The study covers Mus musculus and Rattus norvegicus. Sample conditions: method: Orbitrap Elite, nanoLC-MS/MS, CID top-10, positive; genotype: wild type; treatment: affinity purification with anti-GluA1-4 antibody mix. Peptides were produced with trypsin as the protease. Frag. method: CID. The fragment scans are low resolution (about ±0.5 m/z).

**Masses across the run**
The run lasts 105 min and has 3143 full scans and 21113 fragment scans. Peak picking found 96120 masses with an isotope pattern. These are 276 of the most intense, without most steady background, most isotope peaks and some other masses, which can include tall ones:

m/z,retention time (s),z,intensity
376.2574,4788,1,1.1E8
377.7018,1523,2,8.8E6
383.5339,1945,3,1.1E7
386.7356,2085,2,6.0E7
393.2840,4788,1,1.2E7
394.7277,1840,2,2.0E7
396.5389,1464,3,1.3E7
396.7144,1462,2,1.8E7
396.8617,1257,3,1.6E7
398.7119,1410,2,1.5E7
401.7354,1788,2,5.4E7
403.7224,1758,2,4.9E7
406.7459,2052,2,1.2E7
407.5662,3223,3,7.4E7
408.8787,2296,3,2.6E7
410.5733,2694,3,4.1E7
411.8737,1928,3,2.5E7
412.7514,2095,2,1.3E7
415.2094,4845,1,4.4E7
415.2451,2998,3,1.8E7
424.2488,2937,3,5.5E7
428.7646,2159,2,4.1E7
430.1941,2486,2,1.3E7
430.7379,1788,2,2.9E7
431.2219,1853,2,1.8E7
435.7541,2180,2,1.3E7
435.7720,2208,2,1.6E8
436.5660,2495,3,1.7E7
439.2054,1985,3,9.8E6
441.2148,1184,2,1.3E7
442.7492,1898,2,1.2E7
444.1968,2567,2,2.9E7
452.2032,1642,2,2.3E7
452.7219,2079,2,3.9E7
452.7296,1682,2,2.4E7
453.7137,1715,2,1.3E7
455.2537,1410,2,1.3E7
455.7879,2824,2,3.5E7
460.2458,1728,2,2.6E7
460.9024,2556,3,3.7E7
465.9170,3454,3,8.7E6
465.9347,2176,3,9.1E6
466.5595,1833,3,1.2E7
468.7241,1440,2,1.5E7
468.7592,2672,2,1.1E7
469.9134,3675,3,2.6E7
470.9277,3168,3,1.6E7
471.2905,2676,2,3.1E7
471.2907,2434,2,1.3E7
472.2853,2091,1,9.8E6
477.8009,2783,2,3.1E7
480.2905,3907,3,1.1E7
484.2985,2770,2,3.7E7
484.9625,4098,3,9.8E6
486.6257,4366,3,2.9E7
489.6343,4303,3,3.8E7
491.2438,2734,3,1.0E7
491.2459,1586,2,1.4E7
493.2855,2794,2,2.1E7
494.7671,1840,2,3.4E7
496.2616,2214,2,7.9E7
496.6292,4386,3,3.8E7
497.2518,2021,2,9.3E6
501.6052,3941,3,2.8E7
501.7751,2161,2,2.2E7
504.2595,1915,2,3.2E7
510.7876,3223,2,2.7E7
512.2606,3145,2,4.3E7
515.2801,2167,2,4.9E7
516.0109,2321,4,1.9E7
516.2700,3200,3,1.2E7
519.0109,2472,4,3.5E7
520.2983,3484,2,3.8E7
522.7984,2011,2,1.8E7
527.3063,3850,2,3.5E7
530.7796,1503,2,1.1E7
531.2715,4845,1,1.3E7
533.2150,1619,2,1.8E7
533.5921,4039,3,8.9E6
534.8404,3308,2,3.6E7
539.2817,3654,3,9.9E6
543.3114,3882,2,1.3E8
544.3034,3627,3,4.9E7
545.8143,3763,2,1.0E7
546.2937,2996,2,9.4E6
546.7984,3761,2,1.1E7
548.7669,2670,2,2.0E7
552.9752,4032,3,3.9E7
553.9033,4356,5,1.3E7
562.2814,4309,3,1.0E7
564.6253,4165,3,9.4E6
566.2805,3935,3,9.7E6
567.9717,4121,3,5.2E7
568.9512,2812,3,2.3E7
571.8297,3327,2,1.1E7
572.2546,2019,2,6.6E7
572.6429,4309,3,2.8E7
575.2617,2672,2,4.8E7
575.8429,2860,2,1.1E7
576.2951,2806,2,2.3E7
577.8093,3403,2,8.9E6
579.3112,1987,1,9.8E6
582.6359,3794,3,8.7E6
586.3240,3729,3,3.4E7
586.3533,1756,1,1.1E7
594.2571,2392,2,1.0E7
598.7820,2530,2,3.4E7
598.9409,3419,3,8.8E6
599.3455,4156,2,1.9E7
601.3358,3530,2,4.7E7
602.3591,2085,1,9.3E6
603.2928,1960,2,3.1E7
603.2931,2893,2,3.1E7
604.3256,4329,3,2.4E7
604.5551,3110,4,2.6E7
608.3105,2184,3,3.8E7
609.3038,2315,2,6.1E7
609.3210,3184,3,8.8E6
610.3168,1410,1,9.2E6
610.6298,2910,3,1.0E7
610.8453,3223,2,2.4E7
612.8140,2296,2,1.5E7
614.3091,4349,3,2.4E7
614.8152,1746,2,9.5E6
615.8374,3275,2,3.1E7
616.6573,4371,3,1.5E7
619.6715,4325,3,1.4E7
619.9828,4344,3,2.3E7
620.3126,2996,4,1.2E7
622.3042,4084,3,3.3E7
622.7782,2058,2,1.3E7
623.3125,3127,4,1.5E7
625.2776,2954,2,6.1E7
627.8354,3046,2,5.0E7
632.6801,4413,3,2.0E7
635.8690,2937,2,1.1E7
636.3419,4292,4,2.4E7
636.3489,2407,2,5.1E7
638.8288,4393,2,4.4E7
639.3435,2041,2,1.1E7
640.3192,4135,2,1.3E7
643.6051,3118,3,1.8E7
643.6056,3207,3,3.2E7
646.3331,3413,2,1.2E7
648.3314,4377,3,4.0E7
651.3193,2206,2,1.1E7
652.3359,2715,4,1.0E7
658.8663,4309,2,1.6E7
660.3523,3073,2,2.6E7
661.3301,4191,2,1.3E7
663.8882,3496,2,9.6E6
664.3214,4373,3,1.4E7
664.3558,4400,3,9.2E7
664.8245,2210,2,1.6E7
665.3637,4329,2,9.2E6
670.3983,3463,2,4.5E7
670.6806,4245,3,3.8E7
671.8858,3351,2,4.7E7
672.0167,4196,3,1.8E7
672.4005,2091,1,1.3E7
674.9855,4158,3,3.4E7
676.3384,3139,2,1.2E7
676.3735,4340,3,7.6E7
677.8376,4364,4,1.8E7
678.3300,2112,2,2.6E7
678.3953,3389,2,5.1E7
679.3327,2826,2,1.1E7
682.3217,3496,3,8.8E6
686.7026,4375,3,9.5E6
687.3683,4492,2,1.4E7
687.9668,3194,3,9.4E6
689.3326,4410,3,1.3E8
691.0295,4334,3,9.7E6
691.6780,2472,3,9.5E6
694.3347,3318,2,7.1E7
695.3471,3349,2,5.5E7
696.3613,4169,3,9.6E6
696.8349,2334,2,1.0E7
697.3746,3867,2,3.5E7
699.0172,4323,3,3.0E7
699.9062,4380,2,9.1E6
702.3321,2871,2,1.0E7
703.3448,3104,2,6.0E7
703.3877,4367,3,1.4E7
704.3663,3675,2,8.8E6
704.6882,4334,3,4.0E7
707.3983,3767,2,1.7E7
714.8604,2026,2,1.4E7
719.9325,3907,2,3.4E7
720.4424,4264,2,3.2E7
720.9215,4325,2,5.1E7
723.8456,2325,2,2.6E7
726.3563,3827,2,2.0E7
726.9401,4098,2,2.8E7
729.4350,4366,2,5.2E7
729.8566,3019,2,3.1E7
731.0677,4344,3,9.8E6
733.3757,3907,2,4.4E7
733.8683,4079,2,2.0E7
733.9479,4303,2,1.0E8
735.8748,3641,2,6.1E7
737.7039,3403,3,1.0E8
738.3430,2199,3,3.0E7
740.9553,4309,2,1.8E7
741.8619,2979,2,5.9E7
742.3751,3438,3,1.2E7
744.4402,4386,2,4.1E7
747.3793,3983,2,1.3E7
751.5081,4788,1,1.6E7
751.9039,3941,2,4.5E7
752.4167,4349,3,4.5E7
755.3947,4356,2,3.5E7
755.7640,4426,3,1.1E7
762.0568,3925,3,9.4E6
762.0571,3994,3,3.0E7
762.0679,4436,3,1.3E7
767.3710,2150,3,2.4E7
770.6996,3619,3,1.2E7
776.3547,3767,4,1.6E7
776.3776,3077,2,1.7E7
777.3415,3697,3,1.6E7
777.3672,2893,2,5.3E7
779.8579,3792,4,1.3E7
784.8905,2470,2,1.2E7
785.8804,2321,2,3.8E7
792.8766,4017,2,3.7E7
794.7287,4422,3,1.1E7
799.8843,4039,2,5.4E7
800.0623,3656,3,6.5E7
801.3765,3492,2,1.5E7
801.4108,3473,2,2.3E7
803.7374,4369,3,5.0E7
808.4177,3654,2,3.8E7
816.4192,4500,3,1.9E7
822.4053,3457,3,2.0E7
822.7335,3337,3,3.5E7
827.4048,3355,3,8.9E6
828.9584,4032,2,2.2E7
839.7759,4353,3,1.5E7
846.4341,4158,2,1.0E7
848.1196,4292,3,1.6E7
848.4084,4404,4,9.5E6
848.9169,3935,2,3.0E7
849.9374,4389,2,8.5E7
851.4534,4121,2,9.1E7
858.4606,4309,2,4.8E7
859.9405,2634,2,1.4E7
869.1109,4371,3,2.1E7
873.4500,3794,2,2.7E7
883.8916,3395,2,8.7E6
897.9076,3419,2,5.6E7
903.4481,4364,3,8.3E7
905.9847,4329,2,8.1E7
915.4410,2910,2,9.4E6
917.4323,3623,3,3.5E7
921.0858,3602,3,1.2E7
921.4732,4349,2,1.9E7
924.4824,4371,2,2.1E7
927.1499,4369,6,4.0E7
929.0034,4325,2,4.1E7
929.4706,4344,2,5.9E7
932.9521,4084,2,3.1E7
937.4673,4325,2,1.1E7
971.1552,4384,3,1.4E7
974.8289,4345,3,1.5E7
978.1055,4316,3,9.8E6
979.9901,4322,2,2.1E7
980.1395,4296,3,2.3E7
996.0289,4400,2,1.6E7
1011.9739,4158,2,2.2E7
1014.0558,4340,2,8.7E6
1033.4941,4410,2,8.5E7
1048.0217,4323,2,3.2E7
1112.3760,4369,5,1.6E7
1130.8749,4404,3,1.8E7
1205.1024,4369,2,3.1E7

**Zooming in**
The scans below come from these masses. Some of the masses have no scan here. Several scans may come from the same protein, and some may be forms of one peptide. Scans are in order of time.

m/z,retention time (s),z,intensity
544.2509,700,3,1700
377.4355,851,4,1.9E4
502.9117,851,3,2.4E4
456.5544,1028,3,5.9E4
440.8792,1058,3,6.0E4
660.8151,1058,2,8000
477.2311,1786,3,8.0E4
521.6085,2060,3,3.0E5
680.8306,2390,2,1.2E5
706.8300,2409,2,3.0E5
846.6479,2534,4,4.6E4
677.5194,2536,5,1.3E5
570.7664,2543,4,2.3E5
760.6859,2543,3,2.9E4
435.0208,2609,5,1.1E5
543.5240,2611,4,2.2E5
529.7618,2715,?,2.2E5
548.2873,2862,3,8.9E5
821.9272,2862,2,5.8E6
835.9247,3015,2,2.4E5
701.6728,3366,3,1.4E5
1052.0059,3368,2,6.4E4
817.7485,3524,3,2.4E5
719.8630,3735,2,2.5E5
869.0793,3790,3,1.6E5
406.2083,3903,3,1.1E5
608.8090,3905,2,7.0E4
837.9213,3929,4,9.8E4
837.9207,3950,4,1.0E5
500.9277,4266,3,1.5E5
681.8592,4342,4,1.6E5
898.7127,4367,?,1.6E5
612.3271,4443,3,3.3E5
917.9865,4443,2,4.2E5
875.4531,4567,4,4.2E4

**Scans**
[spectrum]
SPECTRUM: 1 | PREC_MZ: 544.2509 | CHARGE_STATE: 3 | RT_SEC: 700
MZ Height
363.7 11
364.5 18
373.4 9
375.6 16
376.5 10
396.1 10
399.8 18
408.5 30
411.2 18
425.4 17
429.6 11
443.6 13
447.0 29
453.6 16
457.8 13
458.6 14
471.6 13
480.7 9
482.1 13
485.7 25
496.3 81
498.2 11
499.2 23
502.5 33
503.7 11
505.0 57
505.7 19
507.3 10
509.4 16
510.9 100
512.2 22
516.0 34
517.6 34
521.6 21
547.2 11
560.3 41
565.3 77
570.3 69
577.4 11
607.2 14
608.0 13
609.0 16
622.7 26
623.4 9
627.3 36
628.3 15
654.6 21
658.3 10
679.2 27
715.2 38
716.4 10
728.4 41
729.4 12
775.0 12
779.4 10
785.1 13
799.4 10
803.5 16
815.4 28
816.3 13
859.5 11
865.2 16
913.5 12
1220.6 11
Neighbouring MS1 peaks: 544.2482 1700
Putative peptide: REEENGTSTSEHVR
How sure: high
Competing matches: -
Peak assignments:
411.2	y3
627.3	y5
728.4	y6
815.4	y7
458.6	y8^2
609.0	y11^2
658.3	b5
715.2	b6
502.5	b9^2
1220.6	b11
679.2	b12^2
628.3	y5 13C
716.4	b6 13C
729.4	y6 13C

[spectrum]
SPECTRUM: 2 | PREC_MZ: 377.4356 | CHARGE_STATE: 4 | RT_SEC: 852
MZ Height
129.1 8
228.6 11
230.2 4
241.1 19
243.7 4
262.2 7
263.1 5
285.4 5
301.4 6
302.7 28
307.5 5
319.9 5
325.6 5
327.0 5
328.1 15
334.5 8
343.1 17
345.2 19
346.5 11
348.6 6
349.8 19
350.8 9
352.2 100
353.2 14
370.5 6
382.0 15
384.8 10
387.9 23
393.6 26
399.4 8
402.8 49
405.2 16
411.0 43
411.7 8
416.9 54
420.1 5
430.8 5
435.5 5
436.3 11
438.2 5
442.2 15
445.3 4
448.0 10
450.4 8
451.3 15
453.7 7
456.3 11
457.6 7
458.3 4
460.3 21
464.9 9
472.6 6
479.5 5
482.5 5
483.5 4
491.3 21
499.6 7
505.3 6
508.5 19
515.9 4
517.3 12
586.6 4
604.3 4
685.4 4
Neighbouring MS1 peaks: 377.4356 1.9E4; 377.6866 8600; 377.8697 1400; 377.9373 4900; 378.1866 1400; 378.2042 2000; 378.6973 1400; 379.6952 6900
Putative peptide: EESKNDTVDKVDK
How sure: high
Competing matches: -
Peak assignments:
262.2	y2
604.3	y5
302.7	y5^2
460.3	y8^2
517.3	y9^2
416.9	y11^3
241.1	b2-H2O
328.1	b3-H2O
352.2	y6^2 or b6^2
402.8	y7^2 or b7^2

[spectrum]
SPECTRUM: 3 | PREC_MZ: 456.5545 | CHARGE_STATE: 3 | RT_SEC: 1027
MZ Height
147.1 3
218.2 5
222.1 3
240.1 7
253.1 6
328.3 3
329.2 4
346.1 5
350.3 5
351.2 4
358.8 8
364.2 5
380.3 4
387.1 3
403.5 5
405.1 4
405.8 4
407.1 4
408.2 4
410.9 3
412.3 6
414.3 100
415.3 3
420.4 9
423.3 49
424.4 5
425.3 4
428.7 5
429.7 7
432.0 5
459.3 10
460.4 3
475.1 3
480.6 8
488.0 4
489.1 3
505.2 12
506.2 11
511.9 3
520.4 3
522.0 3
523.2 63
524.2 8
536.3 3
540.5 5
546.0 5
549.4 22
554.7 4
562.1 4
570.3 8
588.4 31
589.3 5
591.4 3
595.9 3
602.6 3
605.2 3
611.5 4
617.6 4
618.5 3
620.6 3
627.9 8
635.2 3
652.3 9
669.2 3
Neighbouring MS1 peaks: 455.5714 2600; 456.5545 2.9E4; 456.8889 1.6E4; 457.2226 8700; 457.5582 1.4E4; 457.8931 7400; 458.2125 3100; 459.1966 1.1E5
Putative peptide: (fo)-NQHDEKELQAK
How sure: fairly high
Competing matches: -
Peak assignments:
147.1	y1
218.2	y2
459.3	y4
588.4	y5
423.3	y7^2
549.4	y9^2
408.2	b3
523.2	b4
652.3	b5
570.3	y5-H2O
414.3	y7-H2O^2
505.2	b4-H2O
460.4	y4 13C
524.2	b4 13C
589.3	y5 13C

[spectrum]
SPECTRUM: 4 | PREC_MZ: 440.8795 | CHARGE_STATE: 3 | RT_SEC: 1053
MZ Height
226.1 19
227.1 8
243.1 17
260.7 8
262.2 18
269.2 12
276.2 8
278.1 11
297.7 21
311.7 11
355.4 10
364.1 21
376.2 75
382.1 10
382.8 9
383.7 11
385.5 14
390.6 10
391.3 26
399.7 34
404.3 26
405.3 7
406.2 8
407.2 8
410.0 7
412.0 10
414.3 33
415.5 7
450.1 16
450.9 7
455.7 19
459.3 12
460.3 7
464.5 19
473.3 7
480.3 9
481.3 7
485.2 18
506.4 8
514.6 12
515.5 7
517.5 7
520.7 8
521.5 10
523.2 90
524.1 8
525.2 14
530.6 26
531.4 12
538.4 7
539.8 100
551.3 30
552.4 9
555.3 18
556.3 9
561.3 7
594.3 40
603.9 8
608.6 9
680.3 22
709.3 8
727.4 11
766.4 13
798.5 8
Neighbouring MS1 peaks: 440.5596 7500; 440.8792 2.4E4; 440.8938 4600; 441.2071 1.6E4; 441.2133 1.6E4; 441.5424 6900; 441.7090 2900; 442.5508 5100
Putative peptide: NKPSQGDAFNSR
How sure: high
Competing matches: -
Peak assignments:
262.2	y2
376.2	y3
523.2	y4
594.3	y5
709.3	y6
766.4	y7
383.7	y7^2
539.8	y10^2
603.9	y11^2
243.1	b2
555.3	b5
278.1	b5^2
727.4	b7
364.1	b7^2
798.5	b8
399.7	b8^2
473.3	b9^2
297.7	y5^2 or b6-H2O^2
355.4	y6^2 or b7-H2O^2
524.1	y4 13C
556.3	b5 13C

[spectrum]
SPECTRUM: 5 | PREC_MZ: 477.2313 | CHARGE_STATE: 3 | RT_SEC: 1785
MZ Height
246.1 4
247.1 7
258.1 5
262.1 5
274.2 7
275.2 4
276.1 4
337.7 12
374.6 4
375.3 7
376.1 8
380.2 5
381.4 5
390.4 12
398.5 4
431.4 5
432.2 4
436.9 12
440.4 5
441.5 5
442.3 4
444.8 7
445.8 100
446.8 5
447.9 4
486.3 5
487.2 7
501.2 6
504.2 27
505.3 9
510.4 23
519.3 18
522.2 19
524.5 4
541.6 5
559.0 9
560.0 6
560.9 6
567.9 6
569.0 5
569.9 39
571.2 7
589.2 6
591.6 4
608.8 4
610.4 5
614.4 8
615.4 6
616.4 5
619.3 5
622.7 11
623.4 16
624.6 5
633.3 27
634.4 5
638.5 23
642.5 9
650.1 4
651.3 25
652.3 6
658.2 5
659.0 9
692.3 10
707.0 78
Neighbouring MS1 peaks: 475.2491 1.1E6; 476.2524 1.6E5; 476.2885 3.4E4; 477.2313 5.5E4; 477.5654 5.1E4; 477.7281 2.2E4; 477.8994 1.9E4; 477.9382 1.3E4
Putative peptide: QYTEEKEFVEK
How sure: high
Competing matches: -
Peak assignments:
569.9	y9^2
510.4	y8-H2O^2
390.4	y6^2 or b6^2
445.8	b7-H2O^2 or y7-H2O^2
519.3	y8^2 or b8-H2O^2
522.2	b4 or y4
642.5	b10^2 or y10-H2O^2

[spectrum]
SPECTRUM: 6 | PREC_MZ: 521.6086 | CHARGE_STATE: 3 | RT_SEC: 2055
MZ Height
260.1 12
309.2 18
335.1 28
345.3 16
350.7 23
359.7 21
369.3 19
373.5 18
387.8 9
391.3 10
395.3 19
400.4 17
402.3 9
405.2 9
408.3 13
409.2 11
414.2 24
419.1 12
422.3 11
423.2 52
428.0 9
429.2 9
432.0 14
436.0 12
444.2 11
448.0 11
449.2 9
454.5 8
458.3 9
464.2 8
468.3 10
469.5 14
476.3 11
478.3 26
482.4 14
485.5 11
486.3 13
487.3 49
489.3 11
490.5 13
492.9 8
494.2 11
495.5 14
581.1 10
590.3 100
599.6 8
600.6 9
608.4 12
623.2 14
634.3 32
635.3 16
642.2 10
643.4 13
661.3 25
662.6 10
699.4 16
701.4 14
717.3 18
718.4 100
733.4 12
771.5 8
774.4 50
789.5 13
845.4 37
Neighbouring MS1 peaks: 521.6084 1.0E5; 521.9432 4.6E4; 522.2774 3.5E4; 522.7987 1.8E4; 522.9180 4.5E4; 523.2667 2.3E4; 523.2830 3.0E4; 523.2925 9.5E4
Putative peptide: KTTASGDLAQAPGAFK
How sure: high
Competing matches: -
Peak assignments:
422.3	y4
590.3	y6
718.4	y7
789.5	y8
395.3	y8^2
402.3	b4
489.3	b5
661.3	b7
774.4	b8
387.8	b8^2
845.4	b9
423.2	b9^2
487.3	b10^2
405.2	y4-NH3
701.4	y7-NH3

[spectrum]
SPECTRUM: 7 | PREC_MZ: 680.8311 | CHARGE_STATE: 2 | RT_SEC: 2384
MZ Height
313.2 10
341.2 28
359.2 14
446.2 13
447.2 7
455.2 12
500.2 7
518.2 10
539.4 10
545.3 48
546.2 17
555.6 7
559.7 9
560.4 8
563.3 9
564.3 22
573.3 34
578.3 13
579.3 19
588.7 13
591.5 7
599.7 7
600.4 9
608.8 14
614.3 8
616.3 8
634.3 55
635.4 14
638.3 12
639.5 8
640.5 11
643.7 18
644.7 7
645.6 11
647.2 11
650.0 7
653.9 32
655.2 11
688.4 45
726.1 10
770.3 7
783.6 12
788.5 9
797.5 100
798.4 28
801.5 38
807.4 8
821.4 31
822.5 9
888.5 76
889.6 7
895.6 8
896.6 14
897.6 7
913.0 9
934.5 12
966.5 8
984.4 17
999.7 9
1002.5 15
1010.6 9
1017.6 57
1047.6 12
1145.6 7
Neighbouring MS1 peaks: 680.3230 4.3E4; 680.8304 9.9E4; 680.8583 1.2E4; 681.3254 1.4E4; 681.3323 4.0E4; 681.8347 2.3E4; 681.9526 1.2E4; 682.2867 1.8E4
Putative peptide: GSAQESLDTIS(fo)PK
How sure: fairly high
Competing matches: -
Peak assignments:
359.2	y3
573.3	y5
688.4	y6
801.5	y7
888.5	y8
1017.6	y9
1145.6	y10
608.8	y11^2
560.4	b6
788.5	b8
1002.5	b10
455.2	b5-H2O
770.3	b8-H2O
984.4	b10-H2O

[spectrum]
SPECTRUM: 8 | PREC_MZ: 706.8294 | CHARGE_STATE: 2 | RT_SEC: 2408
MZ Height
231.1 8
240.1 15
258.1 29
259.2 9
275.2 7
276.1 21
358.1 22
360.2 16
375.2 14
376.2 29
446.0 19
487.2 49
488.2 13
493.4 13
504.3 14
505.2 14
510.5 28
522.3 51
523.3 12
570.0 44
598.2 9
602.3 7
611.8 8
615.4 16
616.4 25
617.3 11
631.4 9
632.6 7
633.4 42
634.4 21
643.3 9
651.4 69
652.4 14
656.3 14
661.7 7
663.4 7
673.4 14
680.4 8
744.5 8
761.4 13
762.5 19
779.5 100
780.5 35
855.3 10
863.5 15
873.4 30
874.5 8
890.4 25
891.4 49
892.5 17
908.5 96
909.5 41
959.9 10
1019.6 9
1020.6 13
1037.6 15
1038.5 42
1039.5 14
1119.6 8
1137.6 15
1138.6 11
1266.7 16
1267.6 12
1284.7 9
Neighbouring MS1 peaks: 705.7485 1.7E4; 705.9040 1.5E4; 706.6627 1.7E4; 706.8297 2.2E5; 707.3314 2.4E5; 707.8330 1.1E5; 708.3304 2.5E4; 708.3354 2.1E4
Putative peptide: (pyro)-QYTEEKEFVEK
How sure: high
Competing matches: -
Peak assignments:
276.1	y2
375.2	y3
522.3	y4
651.4	y5
779.5	y6
908.5	y7
1037.6	y8
1138.6	y9
570.0	y9^2
275.2	b2
376.2	b3
505.2	b4
891.4	b7
1038.5	b8
1137.6	b9
1266.7	b10
504.3	y4-H2O
1019.6	y8-H2O
258.1	b2-NH3
358.1	b3-H2O
487.2	b4-H2O
873.4	b7-H2O
1119.6	b9-H2O
762.5	b6 or y6-NH3
523.3	y4 13C
652.4	y5 13C
780.5	y6 13C
892.5	b7 13C
909.5	y7 13C
1039.5	b8 13C
1267.6	b10 13C

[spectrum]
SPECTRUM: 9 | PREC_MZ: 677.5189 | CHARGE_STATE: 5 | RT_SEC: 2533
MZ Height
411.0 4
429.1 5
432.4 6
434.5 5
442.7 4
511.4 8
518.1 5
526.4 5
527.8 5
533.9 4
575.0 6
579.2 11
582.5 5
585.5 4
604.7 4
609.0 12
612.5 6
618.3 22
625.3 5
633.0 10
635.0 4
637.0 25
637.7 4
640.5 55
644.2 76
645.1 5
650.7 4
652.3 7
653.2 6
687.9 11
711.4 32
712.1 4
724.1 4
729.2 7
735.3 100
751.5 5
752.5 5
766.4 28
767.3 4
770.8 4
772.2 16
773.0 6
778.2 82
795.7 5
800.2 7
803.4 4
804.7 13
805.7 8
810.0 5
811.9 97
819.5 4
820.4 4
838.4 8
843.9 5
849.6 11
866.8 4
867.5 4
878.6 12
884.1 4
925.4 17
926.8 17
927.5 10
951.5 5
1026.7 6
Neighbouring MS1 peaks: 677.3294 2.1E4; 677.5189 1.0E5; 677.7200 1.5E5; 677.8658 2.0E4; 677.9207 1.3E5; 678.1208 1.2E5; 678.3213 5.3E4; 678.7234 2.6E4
Putative peptide: APHWTSASLTEAAAHPHSPEMKDQGGAGEGLSR
How sure: high
Competing matches: -
Peak assignments:
432.4	y4
618.3	y6
803.4	y9
810.0	y16^2
711.4	y21^3
735.3	y22^3
778.2	y23^3
811.9	y24^3
849.6	y25^3
751.5	b7
838.4	b8
951.5	b9
687.9	y20^3 or b20-H2O^3
766.4	b15^2 or y15^2
878.6	y17^2 or y26^3
926.8	y18^2 or b18^2

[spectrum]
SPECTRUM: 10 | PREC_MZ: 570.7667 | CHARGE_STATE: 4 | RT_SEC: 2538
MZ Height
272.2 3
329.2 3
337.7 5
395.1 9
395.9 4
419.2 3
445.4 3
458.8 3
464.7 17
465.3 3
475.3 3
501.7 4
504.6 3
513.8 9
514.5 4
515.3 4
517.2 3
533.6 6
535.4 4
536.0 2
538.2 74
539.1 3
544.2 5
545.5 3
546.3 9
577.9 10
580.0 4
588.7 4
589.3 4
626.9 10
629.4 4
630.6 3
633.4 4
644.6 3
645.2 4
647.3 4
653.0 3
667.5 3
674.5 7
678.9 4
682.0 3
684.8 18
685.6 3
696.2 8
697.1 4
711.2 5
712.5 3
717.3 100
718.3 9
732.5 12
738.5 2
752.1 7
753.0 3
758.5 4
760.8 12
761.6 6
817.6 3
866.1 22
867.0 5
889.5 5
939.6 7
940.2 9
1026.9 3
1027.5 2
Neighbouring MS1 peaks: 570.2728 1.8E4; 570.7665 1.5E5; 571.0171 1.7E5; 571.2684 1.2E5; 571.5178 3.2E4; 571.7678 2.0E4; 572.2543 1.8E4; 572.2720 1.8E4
Putative peptide: MPC(pam)FPIESKEEEDKAEQAK
How sure: fairly high
Competing matches: -
Peak assignments:
475.3	y4
546.3	y5
674.5	y6
395.1	y7^2
653.0	y11^2
696.2	y12^2
464.7	y12^3
817.6	y14^2
866.1	y15^2
577.9	y15^3
939.6	y16^2
626.9	y16^3
684.8	y17^3
717.3	y18^3
647.3	b5
889.5	b7
732.5	a6

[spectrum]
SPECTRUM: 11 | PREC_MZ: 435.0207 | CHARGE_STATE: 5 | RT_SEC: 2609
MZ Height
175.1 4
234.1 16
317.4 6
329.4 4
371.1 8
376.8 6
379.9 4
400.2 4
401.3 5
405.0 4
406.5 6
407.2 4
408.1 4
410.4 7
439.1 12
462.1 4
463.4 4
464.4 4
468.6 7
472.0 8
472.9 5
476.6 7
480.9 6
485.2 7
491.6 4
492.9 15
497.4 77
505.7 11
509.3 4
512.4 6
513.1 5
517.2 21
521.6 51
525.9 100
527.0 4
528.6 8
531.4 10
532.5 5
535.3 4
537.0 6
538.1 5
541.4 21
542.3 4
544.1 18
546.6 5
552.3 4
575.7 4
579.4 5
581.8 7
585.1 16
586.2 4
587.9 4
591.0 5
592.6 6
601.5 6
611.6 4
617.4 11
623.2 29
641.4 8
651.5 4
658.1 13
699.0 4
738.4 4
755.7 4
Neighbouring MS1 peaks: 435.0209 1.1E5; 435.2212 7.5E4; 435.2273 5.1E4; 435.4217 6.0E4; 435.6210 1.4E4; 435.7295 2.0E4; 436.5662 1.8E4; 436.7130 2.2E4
Putative peptide: ANDKLDTVLEKSEEHIDSK
How sure: high
Competing matches: -
Peak assignments:
234.1	y2
472.0	y12^3
505.7	y13^3
544.1	y14^3
541.4	b10-H2O^2
439.1	y11^3 or b12^3
658.1	y11^2 or b12^2

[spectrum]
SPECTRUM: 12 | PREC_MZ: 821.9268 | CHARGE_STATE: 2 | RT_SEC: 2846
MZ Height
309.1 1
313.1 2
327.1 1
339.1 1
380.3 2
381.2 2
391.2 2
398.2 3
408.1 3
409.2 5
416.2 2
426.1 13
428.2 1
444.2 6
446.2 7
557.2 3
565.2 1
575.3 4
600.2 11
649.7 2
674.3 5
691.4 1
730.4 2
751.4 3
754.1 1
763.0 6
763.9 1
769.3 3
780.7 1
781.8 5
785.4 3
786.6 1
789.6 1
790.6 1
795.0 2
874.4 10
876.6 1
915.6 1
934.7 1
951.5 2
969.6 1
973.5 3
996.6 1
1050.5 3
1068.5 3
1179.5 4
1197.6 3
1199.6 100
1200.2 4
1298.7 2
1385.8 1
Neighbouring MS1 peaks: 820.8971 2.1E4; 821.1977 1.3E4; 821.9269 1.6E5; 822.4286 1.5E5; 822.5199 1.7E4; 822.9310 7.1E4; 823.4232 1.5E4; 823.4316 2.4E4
Putative peptide: GLSSVPEVAEVEPTTK
How sure: high
Competing matches: -
Peak assignments:
446.2	y4
575.3	y5
674.3	y6
874.4	y8
973.5	y9
1199.6	y11
600.2	y11^2
444.2	b5
769.3	b8
1068.5	b11
1197.6	b12
557.2	y5-H2O
785.4	y7-H2O
426.1	b5-H2O
751.4	b8-H2O
951.5	b10-H2O
1050.5	b11-H2O
1179.5	b12-H2O
786.6	y7-H2O 13C

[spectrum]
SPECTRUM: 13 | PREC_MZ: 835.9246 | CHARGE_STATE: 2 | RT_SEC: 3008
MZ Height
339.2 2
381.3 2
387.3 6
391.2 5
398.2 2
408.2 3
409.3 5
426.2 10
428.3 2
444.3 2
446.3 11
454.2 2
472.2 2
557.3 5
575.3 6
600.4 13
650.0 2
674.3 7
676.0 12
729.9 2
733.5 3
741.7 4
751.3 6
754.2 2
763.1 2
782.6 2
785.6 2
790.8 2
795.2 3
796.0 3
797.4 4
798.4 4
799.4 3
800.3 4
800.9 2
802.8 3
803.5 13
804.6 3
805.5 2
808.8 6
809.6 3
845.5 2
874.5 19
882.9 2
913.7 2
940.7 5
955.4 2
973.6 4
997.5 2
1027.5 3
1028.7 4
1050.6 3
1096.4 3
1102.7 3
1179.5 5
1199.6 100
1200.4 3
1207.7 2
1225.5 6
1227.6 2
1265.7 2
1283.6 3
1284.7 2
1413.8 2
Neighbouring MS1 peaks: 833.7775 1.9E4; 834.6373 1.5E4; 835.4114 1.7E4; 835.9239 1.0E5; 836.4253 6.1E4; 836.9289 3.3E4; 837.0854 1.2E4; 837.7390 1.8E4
Compared with scan 12, this peptide measures about 28.00 Da heavier. Shared peaks include scan 12's y4, y5, y6, y8, y9, y11 and y11^2. Shifted by that mass: scan 12's b5 to 472.2, b8 to 797.4, b12 to 1225.5.
Putative peptide: GLSS(fo)VPEVAEVEPTTK
How sure: low
Competing matches: GLS(fo)SVPEVAEVEPTTK, very low; (fo)-GLSSVPEVAEVEPTTK, very low
Positional isomers that this scan does not fully resolve.
Peak assignments (first sequence):
446.3	y4
575.3	y5
674.3	y6
803.5	y7
874.5	y8
973.6	y9
1102.7	y10
1199.6	y11
600.4	y11^2
472.2	b5
797.4	b8
997.5	b10
1225.5	b12
557.3	y5-H2O
454.2	b5-H2O
804.6	y7 13C

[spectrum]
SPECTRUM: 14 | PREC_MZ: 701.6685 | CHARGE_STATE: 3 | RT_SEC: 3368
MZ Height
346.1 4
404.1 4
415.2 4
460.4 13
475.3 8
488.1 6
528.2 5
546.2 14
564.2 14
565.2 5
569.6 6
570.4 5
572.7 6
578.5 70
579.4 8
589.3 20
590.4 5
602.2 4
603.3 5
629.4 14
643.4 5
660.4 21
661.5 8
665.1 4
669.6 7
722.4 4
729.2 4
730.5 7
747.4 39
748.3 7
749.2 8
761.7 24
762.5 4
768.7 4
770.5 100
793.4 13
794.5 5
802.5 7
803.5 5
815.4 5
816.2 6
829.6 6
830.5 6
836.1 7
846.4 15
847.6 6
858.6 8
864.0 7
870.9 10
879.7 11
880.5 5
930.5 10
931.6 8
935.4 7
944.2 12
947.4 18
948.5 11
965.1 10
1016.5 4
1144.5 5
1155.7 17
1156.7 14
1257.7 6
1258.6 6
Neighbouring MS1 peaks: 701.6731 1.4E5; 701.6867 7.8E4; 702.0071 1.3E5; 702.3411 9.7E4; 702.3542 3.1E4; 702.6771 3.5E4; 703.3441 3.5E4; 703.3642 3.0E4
Putative peptide: SEESMPGGGLAAGLVSANSNVR
How sure: fairly high
Competing matches: -
Peak assignments:
475.3	y4
589.3	y5
660.4	y6
747.4	y7
846.4	y8
665.1	y14^2
770.5	y17^2
836.1	y18^2
879.7	y19^2
944.2	y20^2
346.1	b3
564.2	b5
1144.5	b13
1257.7	b14
629.4	b14^2
858.6	b19^2
965.1	b21^2
415.2	b4-H2O
546.2	b5-H2O
870.9	y19-NH3^2 or y19-H2O^2
565.2	b5 13C
590.4	y5 13C
661.5	y6 13C
748.3	y7 13C
847.6	y8 13C

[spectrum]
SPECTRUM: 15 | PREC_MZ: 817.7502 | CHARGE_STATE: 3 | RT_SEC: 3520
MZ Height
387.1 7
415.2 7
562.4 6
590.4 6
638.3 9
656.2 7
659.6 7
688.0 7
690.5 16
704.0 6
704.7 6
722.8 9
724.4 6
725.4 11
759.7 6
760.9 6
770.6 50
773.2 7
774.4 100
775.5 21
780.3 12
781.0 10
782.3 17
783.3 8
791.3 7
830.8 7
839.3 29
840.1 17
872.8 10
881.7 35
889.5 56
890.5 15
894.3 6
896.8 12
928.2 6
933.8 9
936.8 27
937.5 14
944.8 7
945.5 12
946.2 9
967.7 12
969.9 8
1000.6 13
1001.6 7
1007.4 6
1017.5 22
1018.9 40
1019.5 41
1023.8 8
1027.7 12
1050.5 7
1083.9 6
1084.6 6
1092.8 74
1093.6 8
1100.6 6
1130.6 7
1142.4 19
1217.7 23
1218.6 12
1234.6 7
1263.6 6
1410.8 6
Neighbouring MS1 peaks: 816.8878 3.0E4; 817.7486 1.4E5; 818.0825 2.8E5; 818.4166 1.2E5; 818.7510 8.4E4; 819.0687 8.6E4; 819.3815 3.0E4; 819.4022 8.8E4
Putative peptide: APVFFQSDDKVSLQDPSALATSK
How sure: high
Competing matches: -
Peak assignments:
590.4	y6
774.4	y8
889.5	y9
1017.5	y10
1130.6	y11
1217.7	y12
780.3	y15^2
881.7	y17^2
945.5	y18^2
1018.9	y19^2
1092.8	y20^2
1142.4	y21^2
415.2	b4
562.4	b5
690.5	b6
1007.4	b9
1234.6	b11
782.3	b14^2
839.3	b15^2
1023.8	b19^2
1100.6	b21-H2O^2
775.5	y8 13C
890.5	y9 13C
1218.6	y12 13C

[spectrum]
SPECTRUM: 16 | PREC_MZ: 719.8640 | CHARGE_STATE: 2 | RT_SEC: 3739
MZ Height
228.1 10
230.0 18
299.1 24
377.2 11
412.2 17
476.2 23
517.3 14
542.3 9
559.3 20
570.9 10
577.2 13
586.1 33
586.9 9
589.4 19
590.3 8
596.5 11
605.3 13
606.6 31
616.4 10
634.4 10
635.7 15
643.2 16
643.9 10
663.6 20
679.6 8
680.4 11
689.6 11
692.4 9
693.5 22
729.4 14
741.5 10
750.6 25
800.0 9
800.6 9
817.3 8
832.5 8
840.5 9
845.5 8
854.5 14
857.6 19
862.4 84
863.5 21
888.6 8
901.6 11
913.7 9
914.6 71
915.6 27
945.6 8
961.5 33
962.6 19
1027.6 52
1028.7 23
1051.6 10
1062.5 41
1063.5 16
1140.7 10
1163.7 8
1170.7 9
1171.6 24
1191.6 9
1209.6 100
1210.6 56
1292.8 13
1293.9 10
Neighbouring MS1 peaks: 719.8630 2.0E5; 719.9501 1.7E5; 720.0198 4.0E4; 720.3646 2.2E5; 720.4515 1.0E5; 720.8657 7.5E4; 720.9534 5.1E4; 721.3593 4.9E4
Putative peptide: TQFTVC(cam)ILDDVK
How sure: high
Competing matches: -
Peak assignments:
476.2	y4
589.4	y5
862.4	y7
961.5	y8
1062.5	y9
1209.6	y10
605.3	y10^2
230.0	b2
377.2	b3
577.2	b5
228.1	y2-H2O
1191.6	y10-H2O
559.3	b5-H2O
832.5	b7-H2O
945.6	b8-H2O
590.3	y5 13C
863.5	y7 13C
962.6	y8 13C
1063.5	y9 13C
1210.6	y10 13C

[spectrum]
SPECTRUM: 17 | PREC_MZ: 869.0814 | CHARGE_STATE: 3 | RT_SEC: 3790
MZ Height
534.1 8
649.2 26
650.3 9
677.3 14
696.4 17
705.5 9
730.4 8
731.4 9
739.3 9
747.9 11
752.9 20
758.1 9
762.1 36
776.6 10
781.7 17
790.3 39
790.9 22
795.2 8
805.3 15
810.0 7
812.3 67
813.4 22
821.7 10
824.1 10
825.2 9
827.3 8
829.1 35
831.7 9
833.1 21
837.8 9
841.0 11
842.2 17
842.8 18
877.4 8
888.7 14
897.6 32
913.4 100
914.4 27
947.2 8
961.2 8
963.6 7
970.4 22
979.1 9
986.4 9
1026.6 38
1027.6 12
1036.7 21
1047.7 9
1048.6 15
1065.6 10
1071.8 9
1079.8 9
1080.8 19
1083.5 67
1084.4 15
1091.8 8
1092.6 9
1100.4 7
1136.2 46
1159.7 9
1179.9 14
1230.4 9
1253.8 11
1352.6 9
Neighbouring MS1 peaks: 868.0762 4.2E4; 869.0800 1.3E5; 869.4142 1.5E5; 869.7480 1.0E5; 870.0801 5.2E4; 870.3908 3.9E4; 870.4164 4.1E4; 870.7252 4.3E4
Putative peptide: ESEEM(ox)GGKVELFGLGITYDQASTK
How sure: high
Competing matches: -
Peak assignments:
649.2	y6
812.3	y7
913.4	y8
1026.6	y9
1083.5	y10
1352.6	b12
677.3	b12^2
705.5	b13^2
762.1	b14^2
790.3	b15^2
897.6	b17^2
979.1	b18^2
1036.7	b19^2
1100.4	b20^2
1136.2	b21^2
795.2	y7-NH3
696.4	b13-H2O^2
752.9	b14-H2O^2
650.3	y6 13C
813.4	y7 13C
914.4	y8 13C
1027.6	y9 13C
1084.4	y10 13C

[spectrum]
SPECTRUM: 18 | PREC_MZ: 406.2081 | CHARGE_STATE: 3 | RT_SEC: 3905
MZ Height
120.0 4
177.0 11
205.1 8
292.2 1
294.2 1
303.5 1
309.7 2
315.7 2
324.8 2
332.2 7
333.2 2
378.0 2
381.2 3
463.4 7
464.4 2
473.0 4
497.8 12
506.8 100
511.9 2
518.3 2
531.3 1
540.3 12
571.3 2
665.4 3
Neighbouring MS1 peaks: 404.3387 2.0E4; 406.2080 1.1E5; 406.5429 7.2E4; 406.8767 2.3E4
Putative peptide: GFSFLFSHFK
How sure: high
Competing matches: -
Peak assignments:
294.2	y2
518.3	y4
665.4	y5
463.4	y7^2
506.8	y8^2
205.1	b2
292.2	b3
497.8	y8-H2O^2
177.0	a2
120.0	imm F

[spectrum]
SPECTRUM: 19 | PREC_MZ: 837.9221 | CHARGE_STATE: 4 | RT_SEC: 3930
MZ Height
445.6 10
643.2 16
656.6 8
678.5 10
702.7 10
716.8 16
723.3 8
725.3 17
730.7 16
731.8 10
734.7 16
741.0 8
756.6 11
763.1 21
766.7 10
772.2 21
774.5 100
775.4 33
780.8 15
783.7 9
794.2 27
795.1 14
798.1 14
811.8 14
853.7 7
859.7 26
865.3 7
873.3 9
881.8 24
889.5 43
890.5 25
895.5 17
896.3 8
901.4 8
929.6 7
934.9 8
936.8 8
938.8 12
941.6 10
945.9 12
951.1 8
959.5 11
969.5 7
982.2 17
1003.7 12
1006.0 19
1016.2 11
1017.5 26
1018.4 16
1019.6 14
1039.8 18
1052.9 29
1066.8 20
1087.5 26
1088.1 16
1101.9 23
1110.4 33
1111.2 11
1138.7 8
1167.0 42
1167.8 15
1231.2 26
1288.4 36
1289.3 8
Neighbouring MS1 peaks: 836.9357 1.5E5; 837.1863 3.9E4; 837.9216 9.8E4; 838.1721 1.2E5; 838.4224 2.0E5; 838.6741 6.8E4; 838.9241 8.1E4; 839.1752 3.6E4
Putative peptide: VSEGPRPFAPVFFQSDDKVS(fo)LQDPSALATSK
How sure: low
Competing matches: VSEGPRPFAPVFFQSDDK(fo)VSLQDPSALATSK, very low; VS(fo)EGPRPFAPVFFQSDDKVSLQDPSALATSK, very low; VSEGPRPFAPVFFQS(fo)DDKVSLQDPSALATSK, very low
Positional isomers that this scan does not fully resolve.
Peak assignments (first sequence):
774.5	y8
889.5	y9
1017.5	y10
895.5	y17^2
959.5	y18^2
723.3	b7
941.6	b9
881.8	b16^2
1052.9	b19^2
1110.4	b20^2
1167.0	b21^2
1288.4	b23^2
775.4	y8 13C
890.5	y9 13C
1018.4	y10 13C

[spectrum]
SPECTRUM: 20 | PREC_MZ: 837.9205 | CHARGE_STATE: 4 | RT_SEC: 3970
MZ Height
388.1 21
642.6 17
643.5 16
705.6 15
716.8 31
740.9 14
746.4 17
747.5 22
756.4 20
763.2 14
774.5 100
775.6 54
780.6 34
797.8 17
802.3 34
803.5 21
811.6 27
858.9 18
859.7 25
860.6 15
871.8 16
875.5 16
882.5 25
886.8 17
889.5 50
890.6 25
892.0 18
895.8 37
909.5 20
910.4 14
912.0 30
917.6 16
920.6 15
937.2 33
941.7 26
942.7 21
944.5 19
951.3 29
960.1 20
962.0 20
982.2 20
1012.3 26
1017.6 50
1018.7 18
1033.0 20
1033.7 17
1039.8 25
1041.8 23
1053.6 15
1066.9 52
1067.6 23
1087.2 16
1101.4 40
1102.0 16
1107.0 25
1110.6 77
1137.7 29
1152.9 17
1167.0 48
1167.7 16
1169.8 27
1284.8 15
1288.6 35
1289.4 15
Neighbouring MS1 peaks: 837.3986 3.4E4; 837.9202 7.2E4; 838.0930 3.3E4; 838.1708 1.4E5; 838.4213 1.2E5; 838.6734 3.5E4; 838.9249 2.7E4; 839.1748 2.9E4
Compared with scan 15, the neutral mass is about 897.42 Da heavier. The peaks in common include that scan's y8, y9 and y10.
Putative peptide: VSEGPRPFAPVFFQS(fo)DDKVSLQDPSALATSK
How sure: low
Competing matches: VSEGPRPFAPVFFQSDDKVS(fo)LQDPSALATSK, very low; VSEGPRPFAPVFFQSDDK(fo)VSLQDPSALATSK, very low
Positional isomers that this scan does not fully resolve.
Peak assignments (first sequence):
774.5	y8
889.5	y9
1017.6	y10
1033.0	y19^2
1012.3	y28^3
941.7	b9
1137.7	b11
1284.8	b12
716.8	b13^2
1066.9	b19^2
1167.0	b21^2
1288.6	b23^2
756.4	y8-H2O
780.6	y15^2 or b14^2
895.8	y17^2 or b16^2
775.6	y8 13C
890.6	y9 13C
1018.7	y10 13C

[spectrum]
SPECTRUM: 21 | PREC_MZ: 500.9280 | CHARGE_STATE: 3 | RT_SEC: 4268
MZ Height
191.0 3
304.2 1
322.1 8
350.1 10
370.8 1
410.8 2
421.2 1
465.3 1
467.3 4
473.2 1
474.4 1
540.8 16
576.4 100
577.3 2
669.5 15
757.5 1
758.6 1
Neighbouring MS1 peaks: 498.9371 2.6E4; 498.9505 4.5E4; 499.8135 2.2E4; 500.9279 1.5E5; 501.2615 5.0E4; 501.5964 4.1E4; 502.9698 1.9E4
Putative peptide: YWAFLFDNLRR
How sure: high
Competing matches: -
Peak assignments:
410.8	y6^2
467.3	y7^2
540.8	y8^2
576.4	y9^2
669.5	y10^2
350.1	b2
421.2	b3
322.1	a2

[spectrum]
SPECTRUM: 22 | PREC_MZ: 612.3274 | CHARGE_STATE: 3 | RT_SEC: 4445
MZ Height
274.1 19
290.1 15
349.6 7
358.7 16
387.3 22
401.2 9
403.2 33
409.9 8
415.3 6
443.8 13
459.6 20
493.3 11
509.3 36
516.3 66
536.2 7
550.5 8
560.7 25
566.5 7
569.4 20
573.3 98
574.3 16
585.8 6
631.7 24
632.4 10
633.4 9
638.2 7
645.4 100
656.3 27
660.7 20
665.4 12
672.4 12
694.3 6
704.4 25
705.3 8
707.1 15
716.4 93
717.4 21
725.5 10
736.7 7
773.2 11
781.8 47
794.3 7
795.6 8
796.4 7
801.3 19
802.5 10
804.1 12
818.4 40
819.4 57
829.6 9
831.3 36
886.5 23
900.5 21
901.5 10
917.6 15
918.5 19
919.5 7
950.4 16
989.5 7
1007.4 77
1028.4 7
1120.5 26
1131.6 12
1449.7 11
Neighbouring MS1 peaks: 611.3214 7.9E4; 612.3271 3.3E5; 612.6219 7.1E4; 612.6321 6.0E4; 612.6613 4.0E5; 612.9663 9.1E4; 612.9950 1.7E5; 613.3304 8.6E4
Putative peptide: VQDLISYVVNMGLIDR
How sure: high
Competing matches: -
Peak assignments:
290.1	y2
403.2	y3
516.3	y4
573.3	y5
704.4	y6
818.4	y7
409.9	y7^2
917.6	y8
569.4	b5
656.3	b6
819.4	b7
918.5	b8
1131.6	b10
566.5	b10^2
660.7	b12^2
831.3	b15^2
795.6	y14-H2O^2
638.2	b6-H2O
989.5	a9
459.6	y8^2 or b8^2
801.3	y7-NH3 or b7-H2O
574.3	y5 13C
705.3	y6 13C
919.5	b8 13C

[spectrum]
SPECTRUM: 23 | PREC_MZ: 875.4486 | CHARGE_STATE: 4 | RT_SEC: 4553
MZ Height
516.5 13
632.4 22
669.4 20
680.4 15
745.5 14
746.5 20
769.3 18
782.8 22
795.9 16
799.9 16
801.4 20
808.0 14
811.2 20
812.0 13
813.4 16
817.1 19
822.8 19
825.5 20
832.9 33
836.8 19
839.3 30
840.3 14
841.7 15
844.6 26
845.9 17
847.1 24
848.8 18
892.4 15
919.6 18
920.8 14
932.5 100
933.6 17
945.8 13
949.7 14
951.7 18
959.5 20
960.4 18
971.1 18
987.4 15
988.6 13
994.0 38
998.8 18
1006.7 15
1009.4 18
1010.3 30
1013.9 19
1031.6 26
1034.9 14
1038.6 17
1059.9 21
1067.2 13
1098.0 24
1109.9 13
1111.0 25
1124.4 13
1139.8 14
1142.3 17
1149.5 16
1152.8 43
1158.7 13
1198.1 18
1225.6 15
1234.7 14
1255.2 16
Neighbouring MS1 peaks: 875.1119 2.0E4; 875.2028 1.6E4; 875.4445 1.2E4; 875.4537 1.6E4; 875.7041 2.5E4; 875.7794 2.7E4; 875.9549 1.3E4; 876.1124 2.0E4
Putative peptide: VADVSISEVTTLLGN(deam)VHSPVVEGYVGENISGEVK
How sure: low
Competing matches: -
Peak assignments:
632.4	y6
746.5	y7
932.5	y9
1031.6	y10
516.5	y10^2
801.4	b8
1152.8	b23^2
1234.7	b24^2
1010.3	b20^2 or y29^3
933.6	y9 13C

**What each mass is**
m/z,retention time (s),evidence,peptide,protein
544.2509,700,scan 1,REEENGTSTSEHVR,Ralgapa1
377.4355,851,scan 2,EESKNDTVDKVDK,Ralgapa1
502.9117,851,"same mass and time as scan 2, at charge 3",EESKNDTVDKVDK,Ralgapa1
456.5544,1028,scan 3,(fo)-NQHDEKELQAK,Map2
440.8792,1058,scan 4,NKPSQGDAFNSR,Scaper
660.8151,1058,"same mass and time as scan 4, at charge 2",NKPSQGDAFNSR,Scaper
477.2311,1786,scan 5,QYTEEKEFVEK,Ralgapa1
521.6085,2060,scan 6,KTTASGDLAQAPGAFK,a variant or close relative of Map2
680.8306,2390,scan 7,GSAQESLDTIS(fo)PK,Map2
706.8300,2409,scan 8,(pyro)-QYTEEKEFVEK,Ralgapa1
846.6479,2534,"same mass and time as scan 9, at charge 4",APHWTSASLTEAAAHPHSPEMKDQGGAGEGLSR,Map2
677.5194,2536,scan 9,APHWTSASLTEAAAHPHSPEMKDQGGAGEGLSR,Map2
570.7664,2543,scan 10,MPC(pam)FPIESKEEEDKAEQAK,Map2
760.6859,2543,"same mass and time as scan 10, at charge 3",MPC(pam)FPIESKEEEDKAEQAK,Map2
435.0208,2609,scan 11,ANDKLDTVLEKSEEHIDSK,Map2
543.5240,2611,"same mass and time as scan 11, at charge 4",ANDKLDTVLEKSEEHIDSK,Map2
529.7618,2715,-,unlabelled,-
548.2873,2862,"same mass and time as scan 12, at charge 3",GLSSVPEVAEVEPTTK,Map2
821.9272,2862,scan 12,GLSSVPEVAEVEPTTK,Map2
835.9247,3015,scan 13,GLSS(fo)VPEVAEVEPTTK (site uncertain),Map2
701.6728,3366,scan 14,SEESMPGGGLAAGLVSANSNVR,Ralgapa1
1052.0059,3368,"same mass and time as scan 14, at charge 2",SEESMPGGGLAAGLVSANSNVR,Ralgapa1
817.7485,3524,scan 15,APVFFQSDDKVSLQDPSALATSK,Map2
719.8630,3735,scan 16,TQFTVC(cam)ILDDVK,Scaper
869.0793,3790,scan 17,ESEEM(ox)GGKVELFGLGITYDQASTK,Map2
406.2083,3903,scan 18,GFSFLFSHFK,Ralgapa1
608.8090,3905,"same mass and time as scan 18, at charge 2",GFSFLFSHFK,Ralgapa1
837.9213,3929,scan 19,VSEGPRPFAPVFFQSDDKVS(fo)LQDPSALATSK (only a guess),"Map2, if the peptide is right"
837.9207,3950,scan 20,VSEGPRPFAPVFFQS(fo)DDKVSLQDPSALATSK (site uncertain),Map2
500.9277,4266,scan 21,YWAFLFDNLRR,Scaper
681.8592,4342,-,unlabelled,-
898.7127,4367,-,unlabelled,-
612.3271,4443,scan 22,VQDLISYVVNMGLIDR,Scaper
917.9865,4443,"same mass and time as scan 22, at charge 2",VQDLISYVVNMGLIDR,Scaper
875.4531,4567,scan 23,VADVSISEVTTLLGN(deam)VHSPVVEGYVGENISGEVK (only a guess),"Map2, if the peptide is right"

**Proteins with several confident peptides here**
- Scans 1, 2, 5, 8, 14 and 18: 5 peptides of Ral GTPase-activating protein subunit alpha-1 (Ralgapa1, Q6GYP7). These scans cover residues 236-245, 347-359, 481-494, 1574-1595 and 1727-1737 of its 2035 residues.
- Scans 3, 6, 7, 9, 10, 11, 12, 13, 15, 17 and 20: 10 peptides of Microtubule-associated protein 2 (Map2, P20357) or of its close relatives. Scans 19 and 23 may belong here too.
- Scans 4, 16, 21 and 22: 4 peptides of S phase cyclin A-associated protein in the ER (Scaper, F8VQ70). These scans cover residues 101-111, 341-352 and 1086-1113 of its 1398 residues.